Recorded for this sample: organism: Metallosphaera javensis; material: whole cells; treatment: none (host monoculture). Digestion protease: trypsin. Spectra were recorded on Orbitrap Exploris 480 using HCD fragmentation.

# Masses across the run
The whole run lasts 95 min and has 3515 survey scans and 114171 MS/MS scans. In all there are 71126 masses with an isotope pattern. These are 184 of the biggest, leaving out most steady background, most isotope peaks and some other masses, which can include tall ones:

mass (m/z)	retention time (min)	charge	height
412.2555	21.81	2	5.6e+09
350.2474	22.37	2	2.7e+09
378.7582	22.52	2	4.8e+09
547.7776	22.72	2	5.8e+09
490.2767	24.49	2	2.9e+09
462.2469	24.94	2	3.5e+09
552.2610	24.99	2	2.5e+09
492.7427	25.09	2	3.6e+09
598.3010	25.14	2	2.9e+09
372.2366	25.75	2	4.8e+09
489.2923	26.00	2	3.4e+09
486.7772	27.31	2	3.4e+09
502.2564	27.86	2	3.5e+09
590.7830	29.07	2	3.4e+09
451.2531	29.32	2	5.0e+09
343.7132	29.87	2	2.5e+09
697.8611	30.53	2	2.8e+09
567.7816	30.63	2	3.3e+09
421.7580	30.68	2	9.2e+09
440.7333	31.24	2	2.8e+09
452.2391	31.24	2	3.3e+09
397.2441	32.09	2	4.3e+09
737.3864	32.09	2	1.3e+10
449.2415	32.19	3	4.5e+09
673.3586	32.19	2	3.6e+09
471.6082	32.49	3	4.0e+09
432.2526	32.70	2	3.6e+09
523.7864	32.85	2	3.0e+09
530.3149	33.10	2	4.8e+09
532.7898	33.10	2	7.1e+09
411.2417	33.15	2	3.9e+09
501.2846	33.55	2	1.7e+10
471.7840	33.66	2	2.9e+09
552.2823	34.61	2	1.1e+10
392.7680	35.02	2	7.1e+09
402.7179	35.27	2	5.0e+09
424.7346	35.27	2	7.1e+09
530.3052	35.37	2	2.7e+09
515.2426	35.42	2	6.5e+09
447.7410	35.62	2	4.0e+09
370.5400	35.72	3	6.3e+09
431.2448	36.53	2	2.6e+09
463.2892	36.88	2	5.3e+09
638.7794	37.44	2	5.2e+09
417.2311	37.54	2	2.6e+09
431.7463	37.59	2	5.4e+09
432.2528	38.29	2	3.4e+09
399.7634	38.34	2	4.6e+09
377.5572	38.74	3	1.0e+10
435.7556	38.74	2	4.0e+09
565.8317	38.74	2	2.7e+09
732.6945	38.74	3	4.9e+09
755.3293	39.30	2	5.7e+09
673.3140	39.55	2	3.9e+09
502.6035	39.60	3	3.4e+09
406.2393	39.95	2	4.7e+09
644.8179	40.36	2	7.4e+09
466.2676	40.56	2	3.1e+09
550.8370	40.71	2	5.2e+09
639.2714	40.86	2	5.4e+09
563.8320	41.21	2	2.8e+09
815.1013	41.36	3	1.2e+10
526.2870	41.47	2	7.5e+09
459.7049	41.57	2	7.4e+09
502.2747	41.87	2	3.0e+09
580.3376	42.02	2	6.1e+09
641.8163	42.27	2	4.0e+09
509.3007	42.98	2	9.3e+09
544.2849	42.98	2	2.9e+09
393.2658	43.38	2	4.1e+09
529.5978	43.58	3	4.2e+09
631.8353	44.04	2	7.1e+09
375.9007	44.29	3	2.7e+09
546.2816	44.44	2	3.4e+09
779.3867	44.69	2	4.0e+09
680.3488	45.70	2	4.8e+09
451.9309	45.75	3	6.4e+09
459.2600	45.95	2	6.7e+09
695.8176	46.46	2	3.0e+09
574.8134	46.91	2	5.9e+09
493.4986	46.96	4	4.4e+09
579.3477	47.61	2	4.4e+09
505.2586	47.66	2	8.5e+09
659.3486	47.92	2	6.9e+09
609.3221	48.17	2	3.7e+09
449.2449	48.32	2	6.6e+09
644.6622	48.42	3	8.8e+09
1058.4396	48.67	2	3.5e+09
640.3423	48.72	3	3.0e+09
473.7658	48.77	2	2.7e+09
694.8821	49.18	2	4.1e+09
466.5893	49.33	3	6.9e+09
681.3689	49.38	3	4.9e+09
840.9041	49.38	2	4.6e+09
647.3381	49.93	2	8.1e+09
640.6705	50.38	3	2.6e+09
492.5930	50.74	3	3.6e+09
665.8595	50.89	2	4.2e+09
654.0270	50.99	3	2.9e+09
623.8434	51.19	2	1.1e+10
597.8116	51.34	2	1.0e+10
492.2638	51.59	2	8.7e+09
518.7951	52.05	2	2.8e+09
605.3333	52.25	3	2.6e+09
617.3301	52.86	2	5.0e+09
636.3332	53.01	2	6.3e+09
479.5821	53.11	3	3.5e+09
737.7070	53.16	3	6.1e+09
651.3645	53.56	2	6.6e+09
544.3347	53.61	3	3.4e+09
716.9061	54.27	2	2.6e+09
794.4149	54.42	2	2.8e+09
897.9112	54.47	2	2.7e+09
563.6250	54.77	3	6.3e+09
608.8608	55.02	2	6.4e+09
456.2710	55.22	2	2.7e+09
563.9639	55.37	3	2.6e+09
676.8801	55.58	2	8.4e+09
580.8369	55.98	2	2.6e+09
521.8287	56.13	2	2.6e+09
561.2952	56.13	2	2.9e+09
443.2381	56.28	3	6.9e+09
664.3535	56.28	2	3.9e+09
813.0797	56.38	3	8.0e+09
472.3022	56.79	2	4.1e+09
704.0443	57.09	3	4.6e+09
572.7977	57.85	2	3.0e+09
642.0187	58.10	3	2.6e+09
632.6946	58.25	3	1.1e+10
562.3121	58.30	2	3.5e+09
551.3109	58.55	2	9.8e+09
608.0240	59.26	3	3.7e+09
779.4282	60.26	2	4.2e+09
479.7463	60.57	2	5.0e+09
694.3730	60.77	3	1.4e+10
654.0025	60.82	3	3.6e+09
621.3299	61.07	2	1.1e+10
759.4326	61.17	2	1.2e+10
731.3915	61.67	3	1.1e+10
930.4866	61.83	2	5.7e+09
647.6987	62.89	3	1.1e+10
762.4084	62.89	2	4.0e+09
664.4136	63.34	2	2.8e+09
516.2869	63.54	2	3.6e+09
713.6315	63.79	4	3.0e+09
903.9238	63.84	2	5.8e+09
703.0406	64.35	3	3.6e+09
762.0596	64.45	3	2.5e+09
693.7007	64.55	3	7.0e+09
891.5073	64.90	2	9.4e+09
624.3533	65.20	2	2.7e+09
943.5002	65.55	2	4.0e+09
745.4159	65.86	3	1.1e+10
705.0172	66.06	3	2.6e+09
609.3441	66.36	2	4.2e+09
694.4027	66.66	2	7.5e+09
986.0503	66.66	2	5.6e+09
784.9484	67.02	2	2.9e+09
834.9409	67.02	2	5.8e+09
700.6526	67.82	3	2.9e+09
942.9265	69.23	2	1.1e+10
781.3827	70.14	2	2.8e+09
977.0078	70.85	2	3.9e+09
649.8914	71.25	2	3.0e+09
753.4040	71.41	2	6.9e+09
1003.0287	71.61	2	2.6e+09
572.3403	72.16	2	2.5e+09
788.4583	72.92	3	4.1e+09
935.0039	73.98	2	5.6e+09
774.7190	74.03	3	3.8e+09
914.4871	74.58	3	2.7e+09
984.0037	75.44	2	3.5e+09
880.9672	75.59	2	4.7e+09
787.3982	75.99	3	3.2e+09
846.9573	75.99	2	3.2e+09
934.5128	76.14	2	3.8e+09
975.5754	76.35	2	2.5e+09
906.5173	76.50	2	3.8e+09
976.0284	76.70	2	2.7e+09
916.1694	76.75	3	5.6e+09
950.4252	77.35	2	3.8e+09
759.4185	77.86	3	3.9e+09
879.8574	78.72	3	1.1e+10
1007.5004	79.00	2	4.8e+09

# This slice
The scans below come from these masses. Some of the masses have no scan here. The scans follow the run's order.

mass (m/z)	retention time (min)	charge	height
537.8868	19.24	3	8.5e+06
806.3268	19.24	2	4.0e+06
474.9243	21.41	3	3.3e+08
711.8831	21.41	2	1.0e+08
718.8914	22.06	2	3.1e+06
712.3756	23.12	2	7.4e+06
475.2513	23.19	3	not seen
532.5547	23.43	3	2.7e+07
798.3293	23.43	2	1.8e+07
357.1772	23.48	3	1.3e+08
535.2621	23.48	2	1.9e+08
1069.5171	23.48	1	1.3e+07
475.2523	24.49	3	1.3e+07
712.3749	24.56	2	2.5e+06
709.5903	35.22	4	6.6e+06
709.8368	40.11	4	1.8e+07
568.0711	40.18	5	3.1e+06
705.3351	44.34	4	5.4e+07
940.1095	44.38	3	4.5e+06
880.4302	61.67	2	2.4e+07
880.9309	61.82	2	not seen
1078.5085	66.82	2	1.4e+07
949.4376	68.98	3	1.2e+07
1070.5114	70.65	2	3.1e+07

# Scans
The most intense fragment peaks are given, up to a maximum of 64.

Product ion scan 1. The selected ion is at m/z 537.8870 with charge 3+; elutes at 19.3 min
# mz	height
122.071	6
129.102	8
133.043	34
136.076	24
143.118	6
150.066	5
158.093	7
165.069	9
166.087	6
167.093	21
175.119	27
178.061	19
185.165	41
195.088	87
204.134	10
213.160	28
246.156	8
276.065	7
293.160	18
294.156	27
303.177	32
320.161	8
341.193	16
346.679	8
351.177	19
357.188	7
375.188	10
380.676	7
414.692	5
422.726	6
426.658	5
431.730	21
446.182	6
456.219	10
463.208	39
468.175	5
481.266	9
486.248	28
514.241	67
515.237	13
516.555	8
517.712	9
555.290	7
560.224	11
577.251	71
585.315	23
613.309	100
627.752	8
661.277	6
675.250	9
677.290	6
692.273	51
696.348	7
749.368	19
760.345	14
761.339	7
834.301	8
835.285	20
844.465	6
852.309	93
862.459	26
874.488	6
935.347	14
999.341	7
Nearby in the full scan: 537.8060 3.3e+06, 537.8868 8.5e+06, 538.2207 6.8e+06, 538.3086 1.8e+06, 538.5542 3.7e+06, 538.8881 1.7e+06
What it could be: {"GHVGYVM[Oxidation]C[Carbamidomethyl]DNC[Carbamidomethyl]GAR": 0.99}
Fragment assignments:
imm(C(cam)): 133.043
imm(Y): 136.076
y1-NH3: 158.093
a2: 167.093
y1: 175.119
b2: 195.088
y2: 246.156
internal C[Carbamidomethyl]D: 276.065
b3: 294.156
y3: 303.177
internal VGY: 320.161
b4: 351.177
b7^2: 380.676
y7^2: 426.658
y4-NH3: 446.182
y4: 463.208
a5: 486.248
b5: 514.241
p-CH4SO^3: 516.555
y5-NH3: 560.224
y5: 577.251
a6: 585.315
b6: 613.309
y6-NH3: 675.250
y6: 692.273
b7-CH4SO: 696.348
b7: 760.345
y7-H2O: 834.301
y7-NH3: 835.285
y7: 852.309
y8-CH4SO: 935.347
y8: 999.341

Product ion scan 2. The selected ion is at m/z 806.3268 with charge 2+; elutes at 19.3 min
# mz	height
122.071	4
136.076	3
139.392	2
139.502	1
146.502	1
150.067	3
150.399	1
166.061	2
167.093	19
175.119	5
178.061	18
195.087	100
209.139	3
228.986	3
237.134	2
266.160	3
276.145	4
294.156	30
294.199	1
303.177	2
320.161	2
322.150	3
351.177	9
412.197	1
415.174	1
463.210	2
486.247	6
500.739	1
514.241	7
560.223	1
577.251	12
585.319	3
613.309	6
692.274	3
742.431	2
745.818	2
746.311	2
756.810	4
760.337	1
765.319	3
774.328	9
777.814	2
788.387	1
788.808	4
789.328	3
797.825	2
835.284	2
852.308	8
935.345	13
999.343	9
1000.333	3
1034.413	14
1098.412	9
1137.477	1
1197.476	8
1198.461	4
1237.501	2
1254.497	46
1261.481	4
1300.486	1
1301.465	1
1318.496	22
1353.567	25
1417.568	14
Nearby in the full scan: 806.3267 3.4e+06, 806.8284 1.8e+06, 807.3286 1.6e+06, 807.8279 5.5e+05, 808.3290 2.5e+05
The same neutral mass as scan 1, in a different charge state and at about the same time. Shared peaks include scan 1's b7, y1, y3, y4, y5, y6, y7 and y8.
What it could be: {"GHVGYVM[Oxidation]C[Carbamidomethyl]DNC[Carbamidomethyl]GAR": 0.99}
Fragment assignments:
imm(Y): 136.076
a2: 167.093
y1: 175.119
b2: 195.087
internal HV-CO: 209.139
internal HV: 237.134
a3: 266.160
b3-H2O: 276.145
b3: 294.156
y3: 303.177
internal VGY: 320.161
b4: 351.177
y4: 463.210
a5: 486.247
b5: 514.241
y5-NH3: 560.223
y5: 577.251
b6: 613.309
y6: 692.274
y13-CH4SO^2: 745.818
b7: 760.337
p-CH4SO^2: 774.328
y13^2: 777.814
y7-NH3: 835.284
y7: 852.308
y8-CH4SO: 935.345
y8: 999.343
y9-CH4SO: 1034.413
y9: 1098.412
y10-CH4SO: 1197.476
y11-CH4SO: 1254.497
y10: 1261.481
y11-H2O: 1300.486
y11-NH3: 1301.465
y11: 1318.496
y12-CH4SO: 1353.567
y12: 1417.568

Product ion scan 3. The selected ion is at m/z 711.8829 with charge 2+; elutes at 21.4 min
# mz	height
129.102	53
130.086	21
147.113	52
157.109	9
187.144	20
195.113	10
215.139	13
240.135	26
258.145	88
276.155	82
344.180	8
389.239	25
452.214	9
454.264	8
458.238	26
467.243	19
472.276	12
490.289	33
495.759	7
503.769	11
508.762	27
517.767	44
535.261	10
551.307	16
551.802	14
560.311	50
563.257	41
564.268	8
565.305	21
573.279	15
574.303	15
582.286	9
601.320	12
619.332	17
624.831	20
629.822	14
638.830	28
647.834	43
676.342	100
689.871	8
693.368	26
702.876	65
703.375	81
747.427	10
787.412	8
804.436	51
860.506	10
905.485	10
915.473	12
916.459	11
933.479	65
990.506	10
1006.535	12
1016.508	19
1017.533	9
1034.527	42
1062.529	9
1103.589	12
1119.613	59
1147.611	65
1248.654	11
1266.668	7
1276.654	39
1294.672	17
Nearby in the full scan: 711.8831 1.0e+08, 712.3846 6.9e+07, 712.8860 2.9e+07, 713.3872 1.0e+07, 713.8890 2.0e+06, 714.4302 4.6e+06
What it could be: {"RYNEIKETIEK": 0.99}
Fragment assignments:
y1-H2O: 129.102
y1-NH3: 130.086
y1: 147.113
internal TI-CO: 187.144
internal TI: 215.139
y2-H2O: 258.145
y2: 276.155
internal ETI: 344.180
y3: 389.239
b7-H2O^2: 458.238
b7^2: 467.243
y4-H2O: 472.276
y4: 490.289
b8-H2O^2: 508.762
b8^2: 517.767
a4: 535.261
b4: 563.257
b9-H2O^2: 565.305
y5-H2O: 601.320
y5: 619.332
y10-H2O^2: 624.831
b10-H2O^2: 629.822
b10^2: 638.830
b5: 676.342
p-H2O^2: 702.876
p-NH3^2: 703.375
y6: 747.427
b6-NH3: 787.412
b6: 804.436
y7: 860.506
a7: 905.485
b7-H2O: 915.473
b7-NH3: 916.459
b7: 933.479
a8: 1006.535
b8-H2O: 1016.508
b8: 1034.527
y9: 1103.589
a9: 1119.613
b9: 1147.611
y10-H2O: 1248.654
y10: 1266.668
b10: 1276.654

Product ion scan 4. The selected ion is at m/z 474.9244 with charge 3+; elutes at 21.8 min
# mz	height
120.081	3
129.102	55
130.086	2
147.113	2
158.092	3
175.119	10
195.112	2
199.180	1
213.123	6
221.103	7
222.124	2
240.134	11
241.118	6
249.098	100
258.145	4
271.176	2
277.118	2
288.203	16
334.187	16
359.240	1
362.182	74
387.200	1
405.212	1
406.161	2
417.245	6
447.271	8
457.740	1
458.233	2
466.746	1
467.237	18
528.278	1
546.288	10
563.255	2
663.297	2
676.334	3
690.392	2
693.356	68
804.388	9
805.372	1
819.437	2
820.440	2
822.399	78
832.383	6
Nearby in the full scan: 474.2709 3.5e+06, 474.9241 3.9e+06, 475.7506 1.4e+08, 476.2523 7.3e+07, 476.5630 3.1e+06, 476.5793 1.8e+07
The same neutral mass as scan 3, at another charge and at about the same time. Shared peaks include that scan's b4, b5, b7^2 and y1.
What it could be: {"RYNEIKETIEK": 0.90}
Fragment assignments:
y1-H2O: 129.102
y1-NH3: 130.086
y1: 147.113
y2-H2O: 258.145
b7-H2O^2: 458.233
b7^2: 467.237
b4: 563.255
b5: 676.334
Looks chimeric with: KEFEELR [z=2] - y1 175.119, y2 288.203, b3 405.212, y3 417.245, y4 546.288, b5 663.297, y5 693.356, y6 822.399

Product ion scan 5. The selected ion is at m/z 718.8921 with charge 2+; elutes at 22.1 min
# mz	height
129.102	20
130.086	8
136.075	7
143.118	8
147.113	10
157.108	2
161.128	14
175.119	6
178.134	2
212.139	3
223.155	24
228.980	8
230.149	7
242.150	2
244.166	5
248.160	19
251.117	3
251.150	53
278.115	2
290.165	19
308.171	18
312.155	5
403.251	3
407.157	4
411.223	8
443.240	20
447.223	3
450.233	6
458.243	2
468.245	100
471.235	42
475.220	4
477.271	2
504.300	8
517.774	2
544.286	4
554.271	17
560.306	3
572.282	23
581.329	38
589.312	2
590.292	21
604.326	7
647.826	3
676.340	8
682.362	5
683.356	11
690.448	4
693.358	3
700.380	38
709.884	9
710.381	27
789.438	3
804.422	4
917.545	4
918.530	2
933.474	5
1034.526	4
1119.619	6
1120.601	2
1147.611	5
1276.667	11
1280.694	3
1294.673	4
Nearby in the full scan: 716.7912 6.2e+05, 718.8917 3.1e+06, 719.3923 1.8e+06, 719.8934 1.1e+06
Compared with scan 3, the neutral mass is about 14.02 Da heavier. Recurring here: that scan's b5, b6, b7, b8, b8^2, b9 and y1. Shifted by that mass: that scan's y3 to 403.251, y4 to 504.300, y10 to 1280.694.
What it could be: {"RYNEIKETIE[Methyl]K": 0.55, "RYNEIKETIEK[Methyl]": 0.15}
These differ only in where the modification sits.
Fragment assignments, taking the likeliest candidate:
y1-H2O: 129.102
y1-NH3: 130.086
imm(Y): 136.075
y1: 147.113
y5-H2O^2: 308.171
y3: 403.251
b7-H2O^2: 458.243
y4: 504.300
b8^2: 517.774
b5: 676.340
p-H2O^2: 709.884
p-NH3^2: 710.381
b6: 804.422
b7: 933.474
b8: 1034.526
a9: 1119.619
b9: 1147.611
y10: 1280.694

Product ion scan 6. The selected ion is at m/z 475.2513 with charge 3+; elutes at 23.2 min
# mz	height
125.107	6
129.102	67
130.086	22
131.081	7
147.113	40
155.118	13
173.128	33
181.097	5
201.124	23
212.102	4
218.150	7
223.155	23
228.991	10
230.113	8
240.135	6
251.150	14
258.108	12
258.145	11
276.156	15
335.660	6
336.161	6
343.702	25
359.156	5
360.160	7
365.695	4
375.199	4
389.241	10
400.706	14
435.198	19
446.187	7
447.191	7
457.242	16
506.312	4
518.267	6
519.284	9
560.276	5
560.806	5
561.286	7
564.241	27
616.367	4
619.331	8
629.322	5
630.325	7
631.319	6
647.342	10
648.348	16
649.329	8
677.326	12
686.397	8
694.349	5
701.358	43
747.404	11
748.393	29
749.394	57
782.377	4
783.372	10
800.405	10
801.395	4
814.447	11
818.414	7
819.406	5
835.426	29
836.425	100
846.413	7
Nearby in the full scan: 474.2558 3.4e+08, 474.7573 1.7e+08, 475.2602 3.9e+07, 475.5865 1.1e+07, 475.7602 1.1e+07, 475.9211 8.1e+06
Relative to scan 4, this peptide measures about 0.98 Da heavier. Recurring here: that scan's y1. Shifted by that mass: scan 4's b4 to 564.241, b5 to 677.326.
What it could be: {"RYN[Deamidated]EIKETIEK": 0.98}
Fragment assignments:
y1-H2O: 129.102
y1-NH3: 130.086
y1: 147.113
y2-H2O: 258.145
y2: 276.156
y3: 389.241
b3: 435.198
b4: 564.241
y5: 619.331
a5: 649.329
b5: 677.326

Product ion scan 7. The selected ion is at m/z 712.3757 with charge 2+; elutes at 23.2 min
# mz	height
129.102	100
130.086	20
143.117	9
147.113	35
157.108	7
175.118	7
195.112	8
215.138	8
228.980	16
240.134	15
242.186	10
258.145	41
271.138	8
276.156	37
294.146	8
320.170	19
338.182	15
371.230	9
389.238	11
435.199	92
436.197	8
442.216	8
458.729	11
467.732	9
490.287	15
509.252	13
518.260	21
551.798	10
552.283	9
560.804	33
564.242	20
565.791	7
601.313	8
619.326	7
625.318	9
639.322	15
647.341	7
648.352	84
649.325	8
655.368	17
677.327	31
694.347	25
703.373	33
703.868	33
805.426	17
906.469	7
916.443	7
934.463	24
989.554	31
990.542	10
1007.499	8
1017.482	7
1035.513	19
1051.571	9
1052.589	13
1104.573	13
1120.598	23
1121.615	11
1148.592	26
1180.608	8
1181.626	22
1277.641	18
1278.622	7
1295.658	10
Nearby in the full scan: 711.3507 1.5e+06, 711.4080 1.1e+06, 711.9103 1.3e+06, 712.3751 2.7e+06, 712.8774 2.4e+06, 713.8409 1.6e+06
The same neutral mass as scan 6, in a different charge state and at about the same time. Recurring here: scan 6's b3, b4, b5, y1, y2, y3 and y5.
What it could be: {"RYN[Deamidated]EIKETIEK": 0.99}
Fragment assignments:
y1-H2O: 129.102
y1-NH3: 130.086
y1: 147.113
internal TI: 215.138
internal IK: 242.186
y2-H2O: 258.145
y2: 276.156
b2: 320.170
y3-H2O: 371.230
y3: 389.238
b3: 435.199
b7-H2O^2: 458.729
b7^2: 467.732
y4: 490.287
b8-H2O^2: 509.252
b8^2: 518.260
b4: 564.242
b9-H2O^2: 565.791
y5-H2O: 601.313
y5: 619.326
y10-H2O^2: 625.318
b10^2: 639.322
b5: 677.327
p-H2O^2: 703.373
p-NH3^2: 703.868
b6: 805.426
a7: 906.469
b7-H2O: 916.443
b7: 934.463
y8: 989.554
b8: 1035.513
y9: 1104.573
a9: 1120.598
b9: 1148.592
b10: 1277.641

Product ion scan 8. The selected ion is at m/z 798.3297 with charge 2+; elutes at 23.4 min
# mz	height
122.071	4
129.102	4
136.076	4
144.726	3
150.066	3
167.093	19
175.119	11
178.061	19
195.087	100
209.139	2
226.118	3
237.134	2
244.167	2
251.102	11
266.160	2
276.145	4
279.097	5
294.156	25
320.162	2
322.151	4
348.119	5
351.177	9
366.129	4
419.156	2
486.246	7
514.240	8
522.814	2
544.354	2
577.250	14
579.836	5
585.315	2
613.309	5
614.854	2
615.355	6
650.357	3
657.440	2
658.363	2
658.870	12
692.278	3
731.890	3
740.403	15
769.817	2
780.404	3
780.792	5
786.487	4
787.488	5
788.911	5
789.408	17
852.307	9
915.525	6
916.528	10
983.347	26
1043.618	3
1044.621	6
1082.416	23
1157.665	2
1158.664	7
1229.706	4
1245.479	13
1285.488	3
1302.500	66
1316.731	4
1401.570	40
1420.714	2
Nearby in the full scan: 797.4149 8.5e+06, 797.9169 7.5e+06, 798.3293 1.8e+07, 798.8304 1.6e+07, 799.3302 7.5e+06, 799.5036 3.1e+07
Against scan 2, the neutral mass is about 15.99 Da lighter. The peaks in common include scan 2's b3, b4, b5, b6, y1, y5, y6 and y7. Moved by the same mass: that scan's y8 to 983.347, y9 to 1082.416, y10 to 1245.479, y11 to 1302.500, y12 to 1401.570.
What it could be: {"GHVGYVMC[Carbamidomethyl]DNC[Carbamidomethyl]GAR": 0.99}
Fragment assignments:
imm(Y): 136.076
a2: 167.093
y1: 175.119
b2: 195.087
internal HV-CO: 209.139
internal HV: 237.134
a3: 266.160
b3-H2O: 276.145
b3: 294.156
internal VGY: 320.162
b4: 351.177
a5: 486.246
b5: 514.240
y5: 577.250
a6: 585.315
b6: 613.309
y6: 692.278
y13^2: 769.817
y7: 852.307
y8: 983.347
y9: 1082.416
y10: 1245.479
y11: 1302.500
y12: 1401.570

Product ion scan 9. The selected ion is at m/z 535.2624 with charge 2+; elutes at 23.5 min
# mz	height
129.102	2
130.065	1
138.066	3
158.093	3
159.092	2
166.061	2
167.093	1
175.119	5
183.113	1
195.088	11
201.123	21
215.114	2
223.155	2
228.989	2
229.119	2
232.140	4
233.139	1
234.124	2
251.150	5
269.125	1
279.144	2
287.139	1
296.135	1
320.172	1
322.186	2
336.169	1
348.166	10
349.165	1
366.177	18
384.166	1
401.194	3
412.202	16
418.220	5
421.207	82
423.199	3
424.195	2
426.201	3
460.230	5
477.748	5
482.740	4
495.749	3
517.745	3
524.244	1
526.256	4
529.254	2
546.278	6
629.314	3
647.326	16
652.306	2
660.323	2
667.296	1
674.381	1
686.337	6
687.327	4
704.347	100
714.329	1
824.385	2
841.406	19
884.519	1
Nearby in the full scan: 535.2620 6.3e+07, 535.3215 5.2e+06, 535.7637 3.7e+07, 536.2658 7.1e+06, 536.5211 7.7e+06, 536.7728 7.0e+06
What it could be: {"DLHGTQWGR": 0.99}
Fragment assignments:
y1-NH3: 158.093
imm(W): 159.092
internal HG-CO: 167.093
y1: 175.119
internal HG: 195.088
a2: 201.123
y2-NH3: 215.114
internal LH-CO: 223.155
b2: 229.119
y2: 232.140
internal LH: 251.150
internal HGT: 296.135
b3-H2O: 348.166
b3: 366.177
y3-NH3: 401.194
y7-H2O^2: 412.202
y3: 418.220
y7^2: 421.207
b4: 423.199
internal HGTQ: 424.195
y8^2: 477.748
b5: 524.244
p-H2O^2: 526.256
y4-NH3: 529.254
y4: 546.278
y5-H2O: 629.314
y5: 647.326
b6: 652.306
y6-H2O: 686.337
y6-NH3: 687.327
y6: 704.347
y7-NH3: 824.385
y7: 841.406

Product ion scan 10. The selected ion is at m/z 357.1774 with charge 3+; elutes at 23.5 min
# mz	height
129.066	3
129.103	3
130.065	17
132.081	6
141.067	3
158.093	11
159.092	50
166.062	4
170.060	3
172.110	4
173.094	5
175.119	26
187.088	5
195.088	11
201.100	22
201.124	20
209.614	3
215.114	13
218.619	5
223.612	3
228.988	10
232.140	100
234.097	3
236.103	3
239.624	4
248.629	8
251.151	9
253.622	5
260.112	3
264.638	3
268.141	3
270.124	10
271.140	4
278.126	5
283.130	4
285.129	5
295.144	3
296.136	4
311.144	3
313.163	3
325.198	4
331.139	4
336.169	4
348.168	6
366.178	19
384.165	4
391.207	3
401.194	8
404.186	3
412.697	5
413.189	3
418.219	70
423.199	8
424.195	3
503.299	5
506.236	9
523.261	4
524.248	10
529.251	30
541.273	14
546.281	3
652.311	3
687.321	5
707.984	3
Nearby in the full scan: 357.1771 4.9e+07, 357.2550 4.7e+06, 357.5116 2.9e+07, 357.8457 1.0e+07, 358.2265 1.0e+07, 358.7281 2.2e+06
The same neutral mass as scan 9, in a different charge state and at about the same time. The peaks in common include that scan's b3, b4, b5, b6, y1, y2, y3 and y4.
What it could be: {"DLHGTQWGR": 0.99}
Fragment assignments:
y1-NH3: 158.093
imm(W): 159.092
y1: 175.119
internal HG: 195.088
y3-NH3^2: 201.100
a2: 201.124
y3^2: 209.614
y2-NH3: 215.114
y2: 232.140
internal LH: 251.151
b5-H2O^2: 253.622
internal HGT-H2O: 278.126
internal HGT: 296.136
b3-H2O: 348.168
b3: 366.178
y3-NH3: 401.194
y7-NH3^2: 412.697
y3: 418.219
b4: 423.199
internal HGTQ: 424.195
b5-H2O: 506.236
b5: 524.248
y4-NH3: 529.251
y4: 546.281
b6: 652.311
y6-NH3: 687.321

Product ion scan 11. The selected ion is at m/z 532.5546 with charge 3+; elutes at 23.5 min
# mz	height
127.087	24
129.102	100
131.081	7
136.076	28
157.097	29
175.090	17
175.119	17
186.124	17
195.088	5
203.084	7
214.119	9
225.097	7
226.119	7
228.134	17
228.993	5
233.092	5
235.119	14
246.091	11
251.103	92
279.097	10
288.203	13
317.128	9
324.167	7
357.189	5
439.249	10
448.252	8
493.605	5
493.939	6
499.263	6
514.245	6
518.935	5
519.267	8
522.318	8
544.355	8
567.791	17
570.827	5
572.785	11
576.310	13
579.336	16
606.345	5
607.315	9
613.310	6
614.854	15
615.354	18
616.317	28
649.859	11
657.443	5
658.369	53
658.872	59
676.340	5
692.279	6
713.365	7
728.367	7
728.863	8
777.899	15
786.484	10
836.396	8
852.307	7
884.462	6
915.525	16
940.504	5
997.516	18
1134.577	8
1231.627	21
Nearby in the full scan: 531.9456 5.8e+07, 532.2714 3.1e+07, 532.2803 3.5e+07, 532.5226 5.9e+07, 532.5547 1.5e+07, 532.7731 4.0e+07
Same neutral mass as scan 8, in a different charge state and at about the same time. Recurring here: that scan's b2, b5, b6, y1, y6 and y7.
What it could be: {"GHVGYVMC[Carbamidomethyl]DNC[Carbamidomethyl]GAR": 0.90}
Fragment assignments:
imm(Y): 136.076
y1: 175.119
b2: 195.088
b5: 514.245
b6: 613.310
y6: 692.279
y7: 852.307
Looks chimeric with: GVAMNVVSHPHGGGLHQSVSR [z=4] - b2 157.097, b3 228.134, y4 448.252, y5 576.310, y6 713.365, y10 997.516, y11 1134.577, y12 1231.627

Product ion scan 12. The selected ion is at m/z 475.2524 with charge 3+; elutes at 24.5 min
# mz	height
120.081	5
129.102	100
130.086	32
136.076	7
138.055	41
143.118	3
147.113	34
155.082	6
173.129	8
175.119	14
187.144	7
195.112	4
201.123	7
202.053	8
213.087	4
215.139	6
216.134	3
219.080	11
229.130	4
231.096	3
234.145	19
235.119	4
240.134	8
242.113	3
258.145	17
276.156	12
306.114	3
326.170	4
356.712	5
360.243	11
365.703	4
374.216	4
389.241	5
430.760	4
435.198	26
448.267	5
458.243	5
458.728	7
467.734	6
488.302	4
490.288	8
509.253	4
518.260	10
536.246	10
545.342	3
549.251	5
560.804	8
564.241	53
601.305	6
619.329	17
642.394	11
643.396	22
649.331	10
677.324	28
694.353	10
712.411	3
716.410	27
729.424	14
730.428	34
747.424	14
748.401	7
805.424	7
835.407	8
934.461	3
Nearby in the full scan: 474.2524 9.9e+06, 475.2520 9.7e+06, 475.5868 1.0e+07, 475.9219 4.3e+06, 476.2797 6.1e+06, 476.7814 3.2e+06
Same neutral mass as scan 7, in a different charge state. Recurring here: that scan's b7, b7^2, b8^2, y1, y2, y3, y4 and y5.
What it could be: {"RYN[Deamidated]EIKETIEK": 0.98}
Fragment assignments:
y1-H2O: 129.102
y1-NH3: 130.086
imm(Y): 136.076
y1: 147.113
internal TI-CO: 187.144
internal ET-H2O: 213.087
internal TI: 215.139
internal ET: 231.096
y2-H2O: 258.145
y2: 276.156
y6-NH3^2: 365.703
y6^2: 374.216
y3: 389.241
y7^2: 430.760
b3: 435.198
b7-H2O^2: 458.728
b7^2: 467.734
y4: 490.288
b8-H2O^2: 509.253
b8^2: 518.260
a4: 536.246
b4: 564.241
y5: 619.329
a5: 649.331
b5: 677.324
y6: 747.424
b6: 805.424
b7: 934.461

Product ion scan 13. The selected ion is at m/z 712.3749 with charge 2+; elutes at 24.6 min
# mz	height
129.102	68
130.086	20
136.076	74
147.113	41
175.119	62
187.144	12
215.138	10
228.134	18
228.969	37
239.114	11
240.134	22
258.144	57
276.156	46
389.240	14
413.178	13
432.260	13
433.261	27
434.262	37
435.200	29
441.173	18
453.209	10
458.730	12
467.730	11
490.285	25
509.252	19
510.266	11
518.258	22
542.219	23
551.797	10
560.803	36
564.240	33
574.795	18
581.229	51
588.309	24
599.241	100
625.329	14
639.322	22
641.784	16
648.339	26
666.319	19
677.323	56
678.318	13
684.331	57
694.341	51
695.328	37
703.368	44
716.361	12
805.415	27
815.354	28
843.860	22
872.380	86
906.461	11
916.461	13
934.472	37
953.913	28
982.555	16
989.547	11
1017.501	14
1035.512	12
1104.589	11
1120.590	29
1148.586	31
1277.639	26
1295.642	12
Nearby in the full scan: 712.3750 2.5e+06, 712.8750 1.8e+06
The same neutral mass as scan 12, at another charge and at about the same time. Shared peaks include that scan's b6, b7, b7^2, b8^2, y1, y2, y3 and y4.
What it could be: {"RYN[Deamidated]EIKETIEK": 0.98}
Fragment assignments:
y1-H2O: 129.102
y1-NH3: 130.086
imm(Y): 136.076
y1: 147.113
internal TI-CO: 187.144
internal TI: 215.138
y2-H2O: 258.144
y2: 276.156
y3: 389.240
b3: 435.200
b7-H2O^2: 458.730
b7^2: 467.730
y4: 490.285
b8-H2O^2: 509.252
b8^2: 518.258
b4: 564.240
b9^2: 574.795
y10-H2O^2: 625.329
b10^2: 639.322
b5: 677.323
p-H2O^2: 703.368
b6: 805.415
a7: 906.461
b7-H2O: 916.461
b7: 934.472
y8: 989.547
b8-H2O: 1017.501
b8: 1035.512
y9: 1104.589
b9: 1148.586
b10: 1277.639

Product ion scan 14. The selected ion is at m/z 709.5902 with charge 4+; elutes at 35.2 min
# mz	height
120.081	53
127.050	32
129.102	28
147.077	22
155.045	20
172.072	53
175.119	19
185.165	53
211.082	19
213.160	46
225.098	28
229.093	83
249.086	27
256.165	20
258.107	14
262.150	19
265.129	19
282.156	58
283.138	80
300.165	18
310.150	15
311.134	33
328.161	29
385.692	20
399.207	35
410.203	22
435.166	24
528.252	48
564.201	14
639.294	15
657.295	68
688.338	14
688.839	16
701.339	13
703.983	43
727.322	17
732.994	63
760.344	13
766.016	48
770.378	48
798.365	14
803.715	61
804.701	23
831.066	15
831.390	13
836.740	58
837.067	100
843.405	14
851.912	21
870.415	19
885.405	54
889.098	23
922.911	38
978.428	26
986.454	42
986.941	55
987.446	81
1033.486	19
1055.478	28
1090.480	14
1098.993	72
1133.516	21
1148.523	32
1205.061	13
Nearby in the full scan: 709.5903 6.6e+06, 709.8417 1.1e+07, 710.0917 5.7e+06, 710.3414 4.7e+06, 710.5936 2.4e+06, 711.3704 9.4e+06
What it could be: {"GNGVVLVSHQGRPGDNDFTDLEEHSR": 0.99}
Fragment assignments:
imm(F): 120.081
b2-NH3: 155.045
b2: 172.072
y1: 175.119
internal VL-CO: 185.165
b3-H2O: 211.082
internal VL: 213.160
internal SH: 225.098
b3: 229.093
internal GVV: 256.165
y2: 262.150
a4: 300.165
b4-H2O: 310.150
b4-NH3: 311.134
b4: 328.161
y6^2: 385.692
y3: 399.207
b5-NH3: 410.203
y4: 528.252
y5: 657.295
y18^3: 703.983
y19^3: 732.994
y20^3: 766.016
y6: 770.378
y21^3: 803.715
y22^3: 836.740
b17-NH3^2: 843.405
b17^2: 851.912
y7: 885.405
y16^2: 922.911
y17-NH3^2: 978.428
y8: 986.454
y17^2: 986.941
y17^2 isotope: 987.446
b20^2: 1033.486
y18^2: 1055.478
y19-NH3^2: 1090.480
y19^2: 1098.993
y9: 1133.516
y20^2: 1148.523
y21^2: 1205.061

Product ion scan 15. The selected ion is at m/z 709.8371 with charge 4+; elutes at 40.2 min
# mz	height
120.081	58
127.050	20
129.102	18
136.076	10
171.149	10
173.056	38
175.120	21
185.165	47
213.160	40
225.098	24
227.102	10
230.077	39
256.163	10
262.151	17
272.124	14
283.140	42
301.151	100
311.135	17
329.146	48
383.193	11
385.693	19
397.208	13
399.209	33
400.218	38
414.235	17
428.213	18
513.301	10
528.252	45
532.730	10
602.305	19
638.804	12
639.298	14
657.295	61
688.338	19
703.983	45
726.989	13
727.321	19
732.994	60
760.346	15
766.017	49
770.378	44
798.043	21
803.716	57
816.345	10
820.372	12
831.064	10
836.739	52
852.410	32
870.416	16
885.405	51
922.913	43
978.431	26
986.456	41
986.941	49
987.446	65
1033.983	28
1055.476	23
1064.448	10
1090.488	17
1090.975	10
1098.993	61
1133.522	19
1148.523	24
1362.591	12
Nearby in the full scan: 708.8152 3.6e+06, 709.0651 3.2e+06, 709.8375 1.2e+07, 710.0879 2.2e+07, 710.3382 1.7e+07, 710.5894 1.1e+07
Compared with scan 14, the neutral mass is about 0.99 Da heavier. Shared peaks include scan 14's y18^2, y18^3, y19^2, y19^3, y20^2, y20^3, y21^3 and y22^3. Moved by the same mass, divided by the ion's charge: that scan's b2 to 173.056, b3 to 230.077, b4 to 329.146, b17^2 to 852.410, b20^2 to 1033.983.
What it could be: {"GN[Deamidated]GVVLVSHQGRPGDNDFTDLEEHSR": 0.95}
Fragment assignments:
imm(F): 120.081
b2: 173.056
y1: 175.120
internal VL-CO: 185.165
internal VL: 213.160
internal SH: 225.098
b3: 230.077
y2: 262.151
internal N[Deamidated]GV: 272.124
a4: 301.151
b4-H2O: 311.135
b4: 329.146
y6^2: 385.693
y3: 399.209
a5: 400.218
b5: 428.213
y4: 528.252
y5: 657.295
y18^3: 703.983
y19^3: 732.994
y20^3: 766.017
y6: 770.378
y21^3: 803.716
y14^2: 816.345
y22^3: 836.739
b17^2: 852.410
y7: 885.405
y16^2: 922.913
y17-NH3^2: 978.431
y8: 986.456
y17^2: 986.941
y17^2 isotope: 987.446
b20^2: 1033.983
y18^2: 1055.476
y19^2: 1098.993
y9: 1133.522
y20^2: 1148.523
y11: 1362.591

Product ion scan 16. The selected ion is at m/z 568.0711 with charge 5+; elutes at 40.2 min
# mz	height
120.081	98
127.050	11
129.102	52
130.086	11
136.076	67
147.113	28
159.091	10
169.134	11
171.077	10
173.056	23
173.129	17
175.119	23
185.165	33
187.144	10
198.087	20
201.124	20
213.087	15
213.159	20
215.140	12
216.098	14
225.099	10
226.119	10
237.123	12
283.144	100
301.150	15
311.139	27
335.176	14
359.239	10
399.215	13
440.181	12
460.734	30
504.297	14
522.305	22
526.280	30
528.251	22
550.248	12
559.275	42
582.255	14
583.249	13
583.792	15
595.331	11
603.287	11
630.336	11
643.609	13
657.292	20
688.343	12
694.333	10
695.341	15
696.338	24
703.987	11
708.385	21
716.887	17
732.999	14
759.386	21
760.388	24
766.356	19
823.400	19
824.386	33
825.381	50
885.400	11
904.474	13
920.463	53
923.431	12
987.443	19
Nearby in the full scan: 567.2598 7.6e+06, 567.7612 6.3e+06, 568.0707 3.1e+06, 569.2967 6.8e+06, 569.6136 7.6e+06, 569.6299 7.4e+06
The same neutral mass as scan 15, at another charge and at about the same time. The peaks in common include that scan's b2, y1, y3, y4, y5, y7, y18^3 and y19^3.
What it could be: {"GN[Deamidated]GVVLVSHQGRPGDNDFTDLEEHSR": 0.60, "GNGVVLVSHQGRPGDN[Deamidated]DFTDLEEHSR": 0.05}
These differ only in where the modification sits.
Fragment assignments, taking the likeliest candidate:
imm(F): 120.081
b2: 173.056
y1: 175.119
b4-H2O: 311.139
y3: 399.215
y4: 528.251
y5: 657.292
y18^3: 703.987
y19^3: 732.999
y7: 885.400

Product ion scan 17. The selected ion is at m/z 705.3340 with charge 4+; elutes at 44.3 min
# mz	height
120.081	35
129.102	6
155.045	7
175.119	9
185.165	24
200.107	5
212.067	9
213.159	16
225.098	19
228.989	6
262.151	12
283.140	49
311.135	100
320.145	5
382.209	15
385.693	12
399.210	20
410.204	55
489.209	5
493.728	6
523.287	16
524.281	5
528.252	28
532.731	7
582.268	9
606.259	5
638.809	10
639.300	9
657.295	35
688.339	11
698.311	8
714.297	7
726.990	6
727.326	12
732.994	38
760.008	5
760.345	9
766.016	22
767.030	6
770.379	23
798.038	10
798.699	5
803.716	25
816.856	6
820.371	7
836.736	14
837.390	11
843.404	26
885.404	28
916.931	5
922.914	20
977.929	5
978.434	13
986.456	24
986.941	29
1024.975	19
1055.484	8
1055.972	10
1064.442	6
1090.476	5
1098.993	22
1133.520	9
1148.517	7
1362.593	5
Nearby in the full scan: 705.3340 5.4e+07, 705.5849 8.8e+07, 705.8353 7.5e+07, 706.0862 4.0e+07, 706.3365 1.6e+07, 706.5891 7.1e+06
Against scan 14, the neutral mass is about 17.02 Da lighter. Recurring here: that scan's y16^2, y17^2, y19^2, y19^3, y20^2, y20^3, y21^3 and y22^3. Shifted by that mass, divided by the ion's charge: scan 14's b2 to 155.045, b3 to 212.067, b4 to 311.135, b17^2 to 843.404, b20^2 to 1024.975.
What it could be: {"GN[Ammonia-loss]GVVLVSHQGRPGDNDFTDLEEHSR": 0.70}
Fragment assignments:
imm(F): 120.081
b2: 155.045
y1: 175.119
internal VL-CO: 185.165
y3^2: 200.107
b3: 212.067
internal VL: 213.159
internal SH: 225.098
y2: 262.151
a4: 283.140
b4: 311.135
y5-H2O^2: 320.145
a5: 382.209
y6^2: 385.693
y3: 399.210
b5: 410.204
y8^2: 493.728
b6: 523.287
y4: 528.252
y5: 657.295
y19^3: 732.994
y20^3: 766.016
y6: 770.379
y21^3: 803.716
y22^3: 836.736
b17^2: 843.404
y7: 885.404
b18^2: 916.931
y16^2: 922.914
y17-H2O^2: 977.929
y17-NH3^2: 978.434
y8: 986.456
y17^2: 986.941
b20^2: 1024.975
y19-NH3^2: 1090.476
y19^2: 1098.993
y9: 1133.520
y20^2: 1148.517
y11: 1362.593

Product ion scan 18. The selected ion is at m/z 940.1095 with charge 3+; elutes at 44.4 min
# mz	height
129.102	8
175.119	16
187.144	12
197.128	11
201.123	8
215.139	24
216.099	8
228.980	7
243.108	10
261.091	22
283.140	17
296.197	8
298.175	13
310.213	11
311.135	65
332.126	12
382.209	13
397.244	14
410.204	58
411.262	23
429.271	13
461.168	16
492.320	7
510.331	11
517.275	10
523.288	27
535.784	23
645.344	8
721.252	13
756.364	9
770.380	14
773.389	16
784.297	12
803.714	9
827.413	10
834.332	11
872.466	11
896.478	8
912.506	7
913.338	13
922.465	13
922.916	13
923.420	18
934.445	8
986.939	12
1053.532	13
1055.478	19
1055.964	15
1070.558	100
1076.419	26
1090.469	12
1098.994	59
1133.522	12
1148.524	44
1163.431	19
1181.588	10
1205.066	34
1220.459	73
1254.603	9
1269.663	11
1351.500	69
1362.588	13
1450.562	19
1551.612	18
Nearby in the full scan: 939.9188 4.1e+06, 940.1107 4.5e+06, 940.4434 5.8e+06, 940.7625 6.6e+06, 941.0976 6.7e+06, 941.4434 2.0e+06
What it could be: {"GN[Ammonia-loss]GVVLVSHQGRPGDNDFTDLEEHSR": 0.35}
Fragment assignments:
y1: 175.119
a4: 283.140
b4: 311.135
a5: 382.209
b5: 410.204
b6: 523.288
y6: 770.380
y16^2: 922.916
y16^2 isotope: 923.420
p-NH3^3: 934.445
y17^2: 986.939
y18^2: 1055.478
y19-NH3^2: 1090.469
y19^2: 1098.994
y9: 1133.522
y20^2: 1148.524
y21^2: 1205.066
y22^2: 1254.603
y11: 1362.588

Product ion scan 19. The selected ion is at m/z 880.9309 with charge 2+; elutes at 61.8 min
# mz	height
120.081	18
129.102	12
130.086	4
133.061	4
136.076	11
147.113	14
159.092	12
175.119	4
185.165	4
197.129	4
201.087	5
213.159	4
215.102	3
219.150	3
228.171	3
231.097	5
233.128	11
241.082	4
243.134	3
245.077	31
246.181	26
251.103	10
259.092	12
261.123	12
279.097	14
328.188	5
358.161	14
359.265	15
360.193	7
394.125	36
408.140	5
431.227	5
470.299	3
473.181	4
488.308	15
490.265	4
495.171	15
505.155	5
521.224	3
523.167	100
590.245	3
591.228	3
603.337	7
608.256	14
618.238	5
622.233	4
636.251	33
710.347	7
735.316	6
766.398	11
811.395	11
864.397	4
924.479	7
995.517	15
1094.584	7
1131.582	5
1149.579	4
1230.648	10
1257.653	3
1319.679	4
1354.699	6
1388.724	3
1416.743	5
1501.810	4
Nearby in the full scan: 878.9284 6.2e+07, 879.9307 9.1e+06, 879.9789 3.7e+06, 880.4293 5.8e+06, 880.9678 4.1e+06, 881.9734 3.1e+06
What it could be: {"EEFPYVAITGYTNAGK selected as M+1": 0.99}
Fragment assignments:
imm(F): 120.081
y1-H2O: 129.102
y1-NH3: 130.086
imm(Y): 136.076
y1: 147.113
a2: 231.097
b2-H2O: 241.082
b2: 259.092
y5: 490.265
y7: 710.347
y8: 811.395
y9: 924.479
y10: 995.517
y11: 1094.584
y12: 1257.653
y13: 1354.699

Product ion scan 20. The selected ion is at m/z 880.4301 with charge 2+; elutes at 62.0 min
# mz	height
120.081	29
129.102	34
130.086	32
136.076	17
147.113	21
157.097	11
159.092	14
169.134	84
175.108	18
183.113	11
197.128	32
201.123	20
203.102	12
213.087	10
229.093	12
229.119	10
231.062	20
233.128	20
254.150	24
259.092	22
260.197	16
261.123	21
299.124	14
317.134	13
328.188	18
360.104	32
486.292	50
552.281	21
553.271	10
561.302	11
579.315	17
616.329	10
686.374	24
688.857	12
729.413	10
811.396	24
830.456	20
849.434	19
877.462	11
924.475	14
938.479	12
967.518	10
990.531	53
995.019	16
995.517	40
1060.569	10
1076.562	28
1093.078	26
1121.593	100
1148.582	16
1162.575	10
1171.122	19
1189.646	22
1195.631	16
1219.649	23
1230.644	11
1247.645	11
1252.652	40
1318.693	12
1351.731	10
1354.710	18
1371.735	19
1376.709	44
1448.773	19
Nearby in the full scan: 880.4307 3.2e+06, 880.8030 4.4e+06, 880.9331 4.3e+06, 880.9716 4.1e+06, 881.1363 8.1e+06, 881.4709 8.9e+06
What it could be: {"EEFPYVAITGYTNAGK": 0.85}
Fragment assignments:
imm(F): 120.081
y1-H2O: 129.102
y1-NH3: 130.086
imm(Y): 136.076
y1: 147.113
b2: 259.092
y8: 811.396
y9: 924.475
y10: 995.517
y11-H2O: 1076.562
y13: 1354.710

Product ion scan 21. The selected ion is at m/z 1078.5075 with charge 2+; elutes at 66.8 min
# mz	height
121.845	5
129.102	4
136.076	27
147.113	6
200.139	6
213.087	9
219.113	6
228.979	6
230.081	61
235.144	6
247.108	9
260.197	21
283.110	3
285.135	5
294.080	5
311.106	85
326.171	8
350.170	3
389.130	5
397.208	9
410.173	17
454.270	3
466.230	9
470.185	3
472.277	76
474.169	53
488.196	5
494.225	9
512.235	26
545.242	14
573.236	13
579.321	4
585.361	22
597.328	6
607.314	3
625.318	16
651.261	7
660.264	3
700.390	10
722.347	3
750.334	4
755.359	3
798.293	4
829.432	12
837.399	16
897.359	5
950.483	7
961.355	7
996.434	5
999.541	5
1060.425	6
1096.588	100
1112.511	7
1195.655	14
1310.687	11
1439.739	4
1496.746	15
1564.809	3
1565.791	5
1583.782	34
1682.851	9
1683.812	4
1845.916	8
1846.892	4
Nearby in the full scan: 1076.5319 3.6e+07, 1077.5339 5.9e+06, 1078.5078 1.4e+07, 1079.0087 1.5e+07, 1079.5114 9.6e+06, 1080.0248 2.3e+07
What it could be: {"YM[Oxidation]YVSGEDVPGIEDIPDIK": 0.99}
Fragment assignments:
y1-H2O: 129.102
imm(Y): 136.076
y1: 147.113
internal PD: 213.087
b2-CH4SO: 247.108
y2: 260.197
a2: 283.110
b2: 311.106
internal DIP: 326.171
internal YVS: 350.170
internal SGED: 389.130
internal PGIE: 397.208
b3-CH4SO: 410.173
y4-H2O: 454.270
y4: 472.277
b3: 474.169
internal PGIED: 512.235
a4: 545.242
b4: 573.236
y5: 585.361
internal PGIEDI: 625.318
b5: 660.264
y6: 700.390
y7: 829.432
b8-CH4SO: 897.359
b8: 961.355
b9-CH4SO: 996.434
y9: 999.541
b9: 1060.425
y10: 1096.588
y11: 1195.655
y12: 1310.687
y13: 1439.739
y14: 1496.746
y15: 1583.782
y16: 1682.851
y17: 1845.916

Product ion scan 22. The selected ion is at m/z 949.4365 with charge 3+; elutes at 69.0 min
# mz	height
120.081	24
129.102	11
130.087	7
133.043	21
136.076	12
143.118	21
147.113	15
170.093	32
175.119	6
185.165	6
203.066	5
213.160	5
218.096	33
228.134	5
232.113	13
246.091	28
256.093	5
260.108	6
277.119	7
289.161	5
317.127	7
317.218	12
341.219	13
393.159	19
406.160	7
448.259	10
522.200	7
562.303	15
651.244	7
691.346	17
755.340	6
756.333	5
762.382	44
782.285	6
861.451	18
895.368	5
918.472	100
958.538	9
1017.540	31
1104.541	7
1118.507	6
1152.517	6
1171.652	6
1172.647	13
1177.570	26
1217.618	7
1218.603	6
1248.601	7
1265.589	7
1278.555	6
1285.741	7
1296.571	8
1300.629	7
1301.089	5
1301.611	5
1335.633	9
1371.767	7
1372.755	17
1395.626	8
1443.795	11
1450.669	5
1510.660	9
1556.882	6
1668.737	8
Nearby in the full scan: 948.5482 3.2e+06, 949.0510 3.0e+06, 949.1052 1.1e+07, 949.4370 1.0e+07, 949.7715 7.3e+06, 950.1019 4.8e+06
What it could be: {"NMFEEM[Oxidation]LKNGSVDSAC[Carbamidomethyl]VGVAENMGIK": 0.99}
Fragment assignments:
imm(F): 120.081
y1-H2O: 129.102
y1-NH3: 130.087
imm(C(cam)): 133.043
y1: 147.113
internal DS: 203.066
a2: 218.096
internal GVA: 228.134
internal C[Carbamidomethyl]V-CO: 232.113
b2: 246.091
internal C[Carbamidomethyl]V: 260.108
internal FE: 277.119
internal C[Carbamidomethyl]VG: 317.127
y3: 317.218
b3: 393.159
internal FEE: 406.160
y4: 448.259
b4: 522.200
y5: 562.303
b5: 651.244
y6: 691.346
b13^2: 756.333
y7: 762.382
y8: 861.451
y9: 918.472
y10: 1017.540
y11: 1177.570
y12: 1248.601
y13: 1335.633
y14: 1450.669

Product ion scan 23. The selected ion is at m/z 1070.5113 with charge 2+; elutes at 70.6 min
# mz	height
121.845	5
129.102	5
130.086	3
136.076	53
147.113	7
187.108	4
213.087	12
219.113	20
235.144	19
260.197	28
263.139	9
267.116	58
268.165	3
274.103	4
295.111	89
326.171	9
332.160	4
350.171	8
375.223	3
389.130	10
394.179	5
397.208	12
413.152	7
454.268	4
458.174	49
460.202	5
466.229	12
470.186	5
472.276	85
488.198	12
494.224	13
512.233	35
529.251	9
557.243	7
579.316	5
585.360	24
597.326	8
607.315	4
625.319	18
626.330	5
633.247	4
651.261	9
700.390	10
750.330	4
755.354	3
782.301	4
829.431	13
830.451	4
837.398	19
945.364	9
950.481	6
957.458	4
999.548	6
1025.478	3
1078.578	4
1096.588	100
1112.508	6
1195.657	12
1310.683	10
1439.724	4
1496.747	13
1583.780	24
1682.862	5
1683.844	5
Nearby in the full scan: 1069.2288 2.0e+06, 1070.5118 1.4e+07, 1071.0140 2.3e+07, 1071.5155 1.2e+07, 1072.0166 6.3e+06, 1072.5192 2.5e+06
Relative to scan 21, this peptide measures about 15.99 Da lighter. The peaks in common include that scan's y7, y10, y11, y12, y13, y14, y15 and y16. Moved by the same mass: that scan's b2 to 295.111, b3 to 458.174, b4 to 557.243, b8 to 945.364.
What it could be: {"YMYVSGEDVPGIEDIPDIK": 0.99}
Fragment assignments:
y1-H2O: 129.102
y1-NH3: 130.086
imm(Y): 136.076
y1: 147.113
internal VS: 187.108
internal PD: 213.087
internal YV-CO: 235.144
y2: 260.197
internal YV: 263.139
a2: 267.116
internal PGI: 268.165
internal SGE: 274.103
b2: 295.111
internal DIP: 326.171
internal YVS-H2O: 332.160
internal YVS: 350.171
y3: 375.223
internal SGED: 389.130
internal MYV: 394.179
internal PGIE: 397.208
y4-H2O: 454.268
b3: 458.174
y4: 472.276
internal PGIED: 512.233
a4: 529.251
b4: 557.243
y5: 585.360
internal PGIEDI: 625.319
y6: 700.390
y7: 829.431
b8: 945.364
y10-H2O: 1078.578
y10: 1096.588
y11: 1195.657
y12: 1310.683
y13: 1439.724
y14: 1496.747
y15: 1583.780
y16: 1682.862

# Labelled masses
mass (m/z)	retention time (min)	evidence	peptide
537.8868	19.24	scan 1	GHVGYVM[Oxidation]C[Carbamidomethyl]DNC[Carbamidomethyl]GAR
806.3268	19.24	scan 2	GHVGYVM[Oxidation]C[Carbamidomethyl]DNC[Carbamidomethyl]GAR
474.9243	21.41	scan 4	RYNEIKETIEK
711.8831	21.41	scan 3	RYNEIKETIEK
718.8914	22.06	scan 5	RYNEIKETIE[Methyl]K (uncertain)
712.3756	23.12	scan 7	RYN[Deamidated]EIKETIEK
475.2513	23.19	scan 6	RYN[Deamidated]EIKETIEK
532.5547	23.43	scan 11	GHVGYVMC[Carbamidomethyl]DNC[Carbamidomethyl]GAR
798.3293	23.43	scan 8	GHVGYVMC[Carbamidomethyl]DNC[Carbamidomethyl]GAR
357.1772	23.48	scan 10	DLHGTQWGR
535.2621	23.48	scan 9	DLHGTQWGR
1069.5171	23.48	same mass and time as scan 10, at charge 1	DLHGTQWGR
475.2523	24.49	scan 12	RYN[Deamidated]EIKETIEK
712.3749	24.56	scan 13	RYN[Deamidated]EIKETIEK
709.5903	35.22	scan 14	GNGVVLVSHQGRPGDNDFTDLEEHSR
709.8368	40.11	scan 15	GN[Deamidated]GVVLVSHQGRPGDNDFTDLEEHSR
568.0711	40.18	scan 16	GN[Deamidated]GVVLVSHQGRPGDNDFTDLEEHSR (uncertain)
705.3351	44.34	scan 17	GN[Ammonia-loss]GVVLVSHQGRPGDNDFTDLEEHSR (uncertain)
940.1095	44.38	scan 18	GN[Ammonia-loss]GVVLVSHQGRPGDNDFTDLEEHSR (only a guess)
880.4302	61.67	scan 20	EEFPYVAITGYTNAGK
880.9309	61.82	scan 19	EEFPYVAITGYTNAGK selected as M+1
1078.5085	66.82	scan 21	YM[Oxidation]YVSGEDVPGIEDIPDIK
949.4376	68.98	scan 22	NMFEEM[Oxidation]LKNGSVDSAC[Carbamidomethyl]VGVAENMGIK
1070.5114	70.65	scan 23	YMYVSGEDVPGIEDIPDIK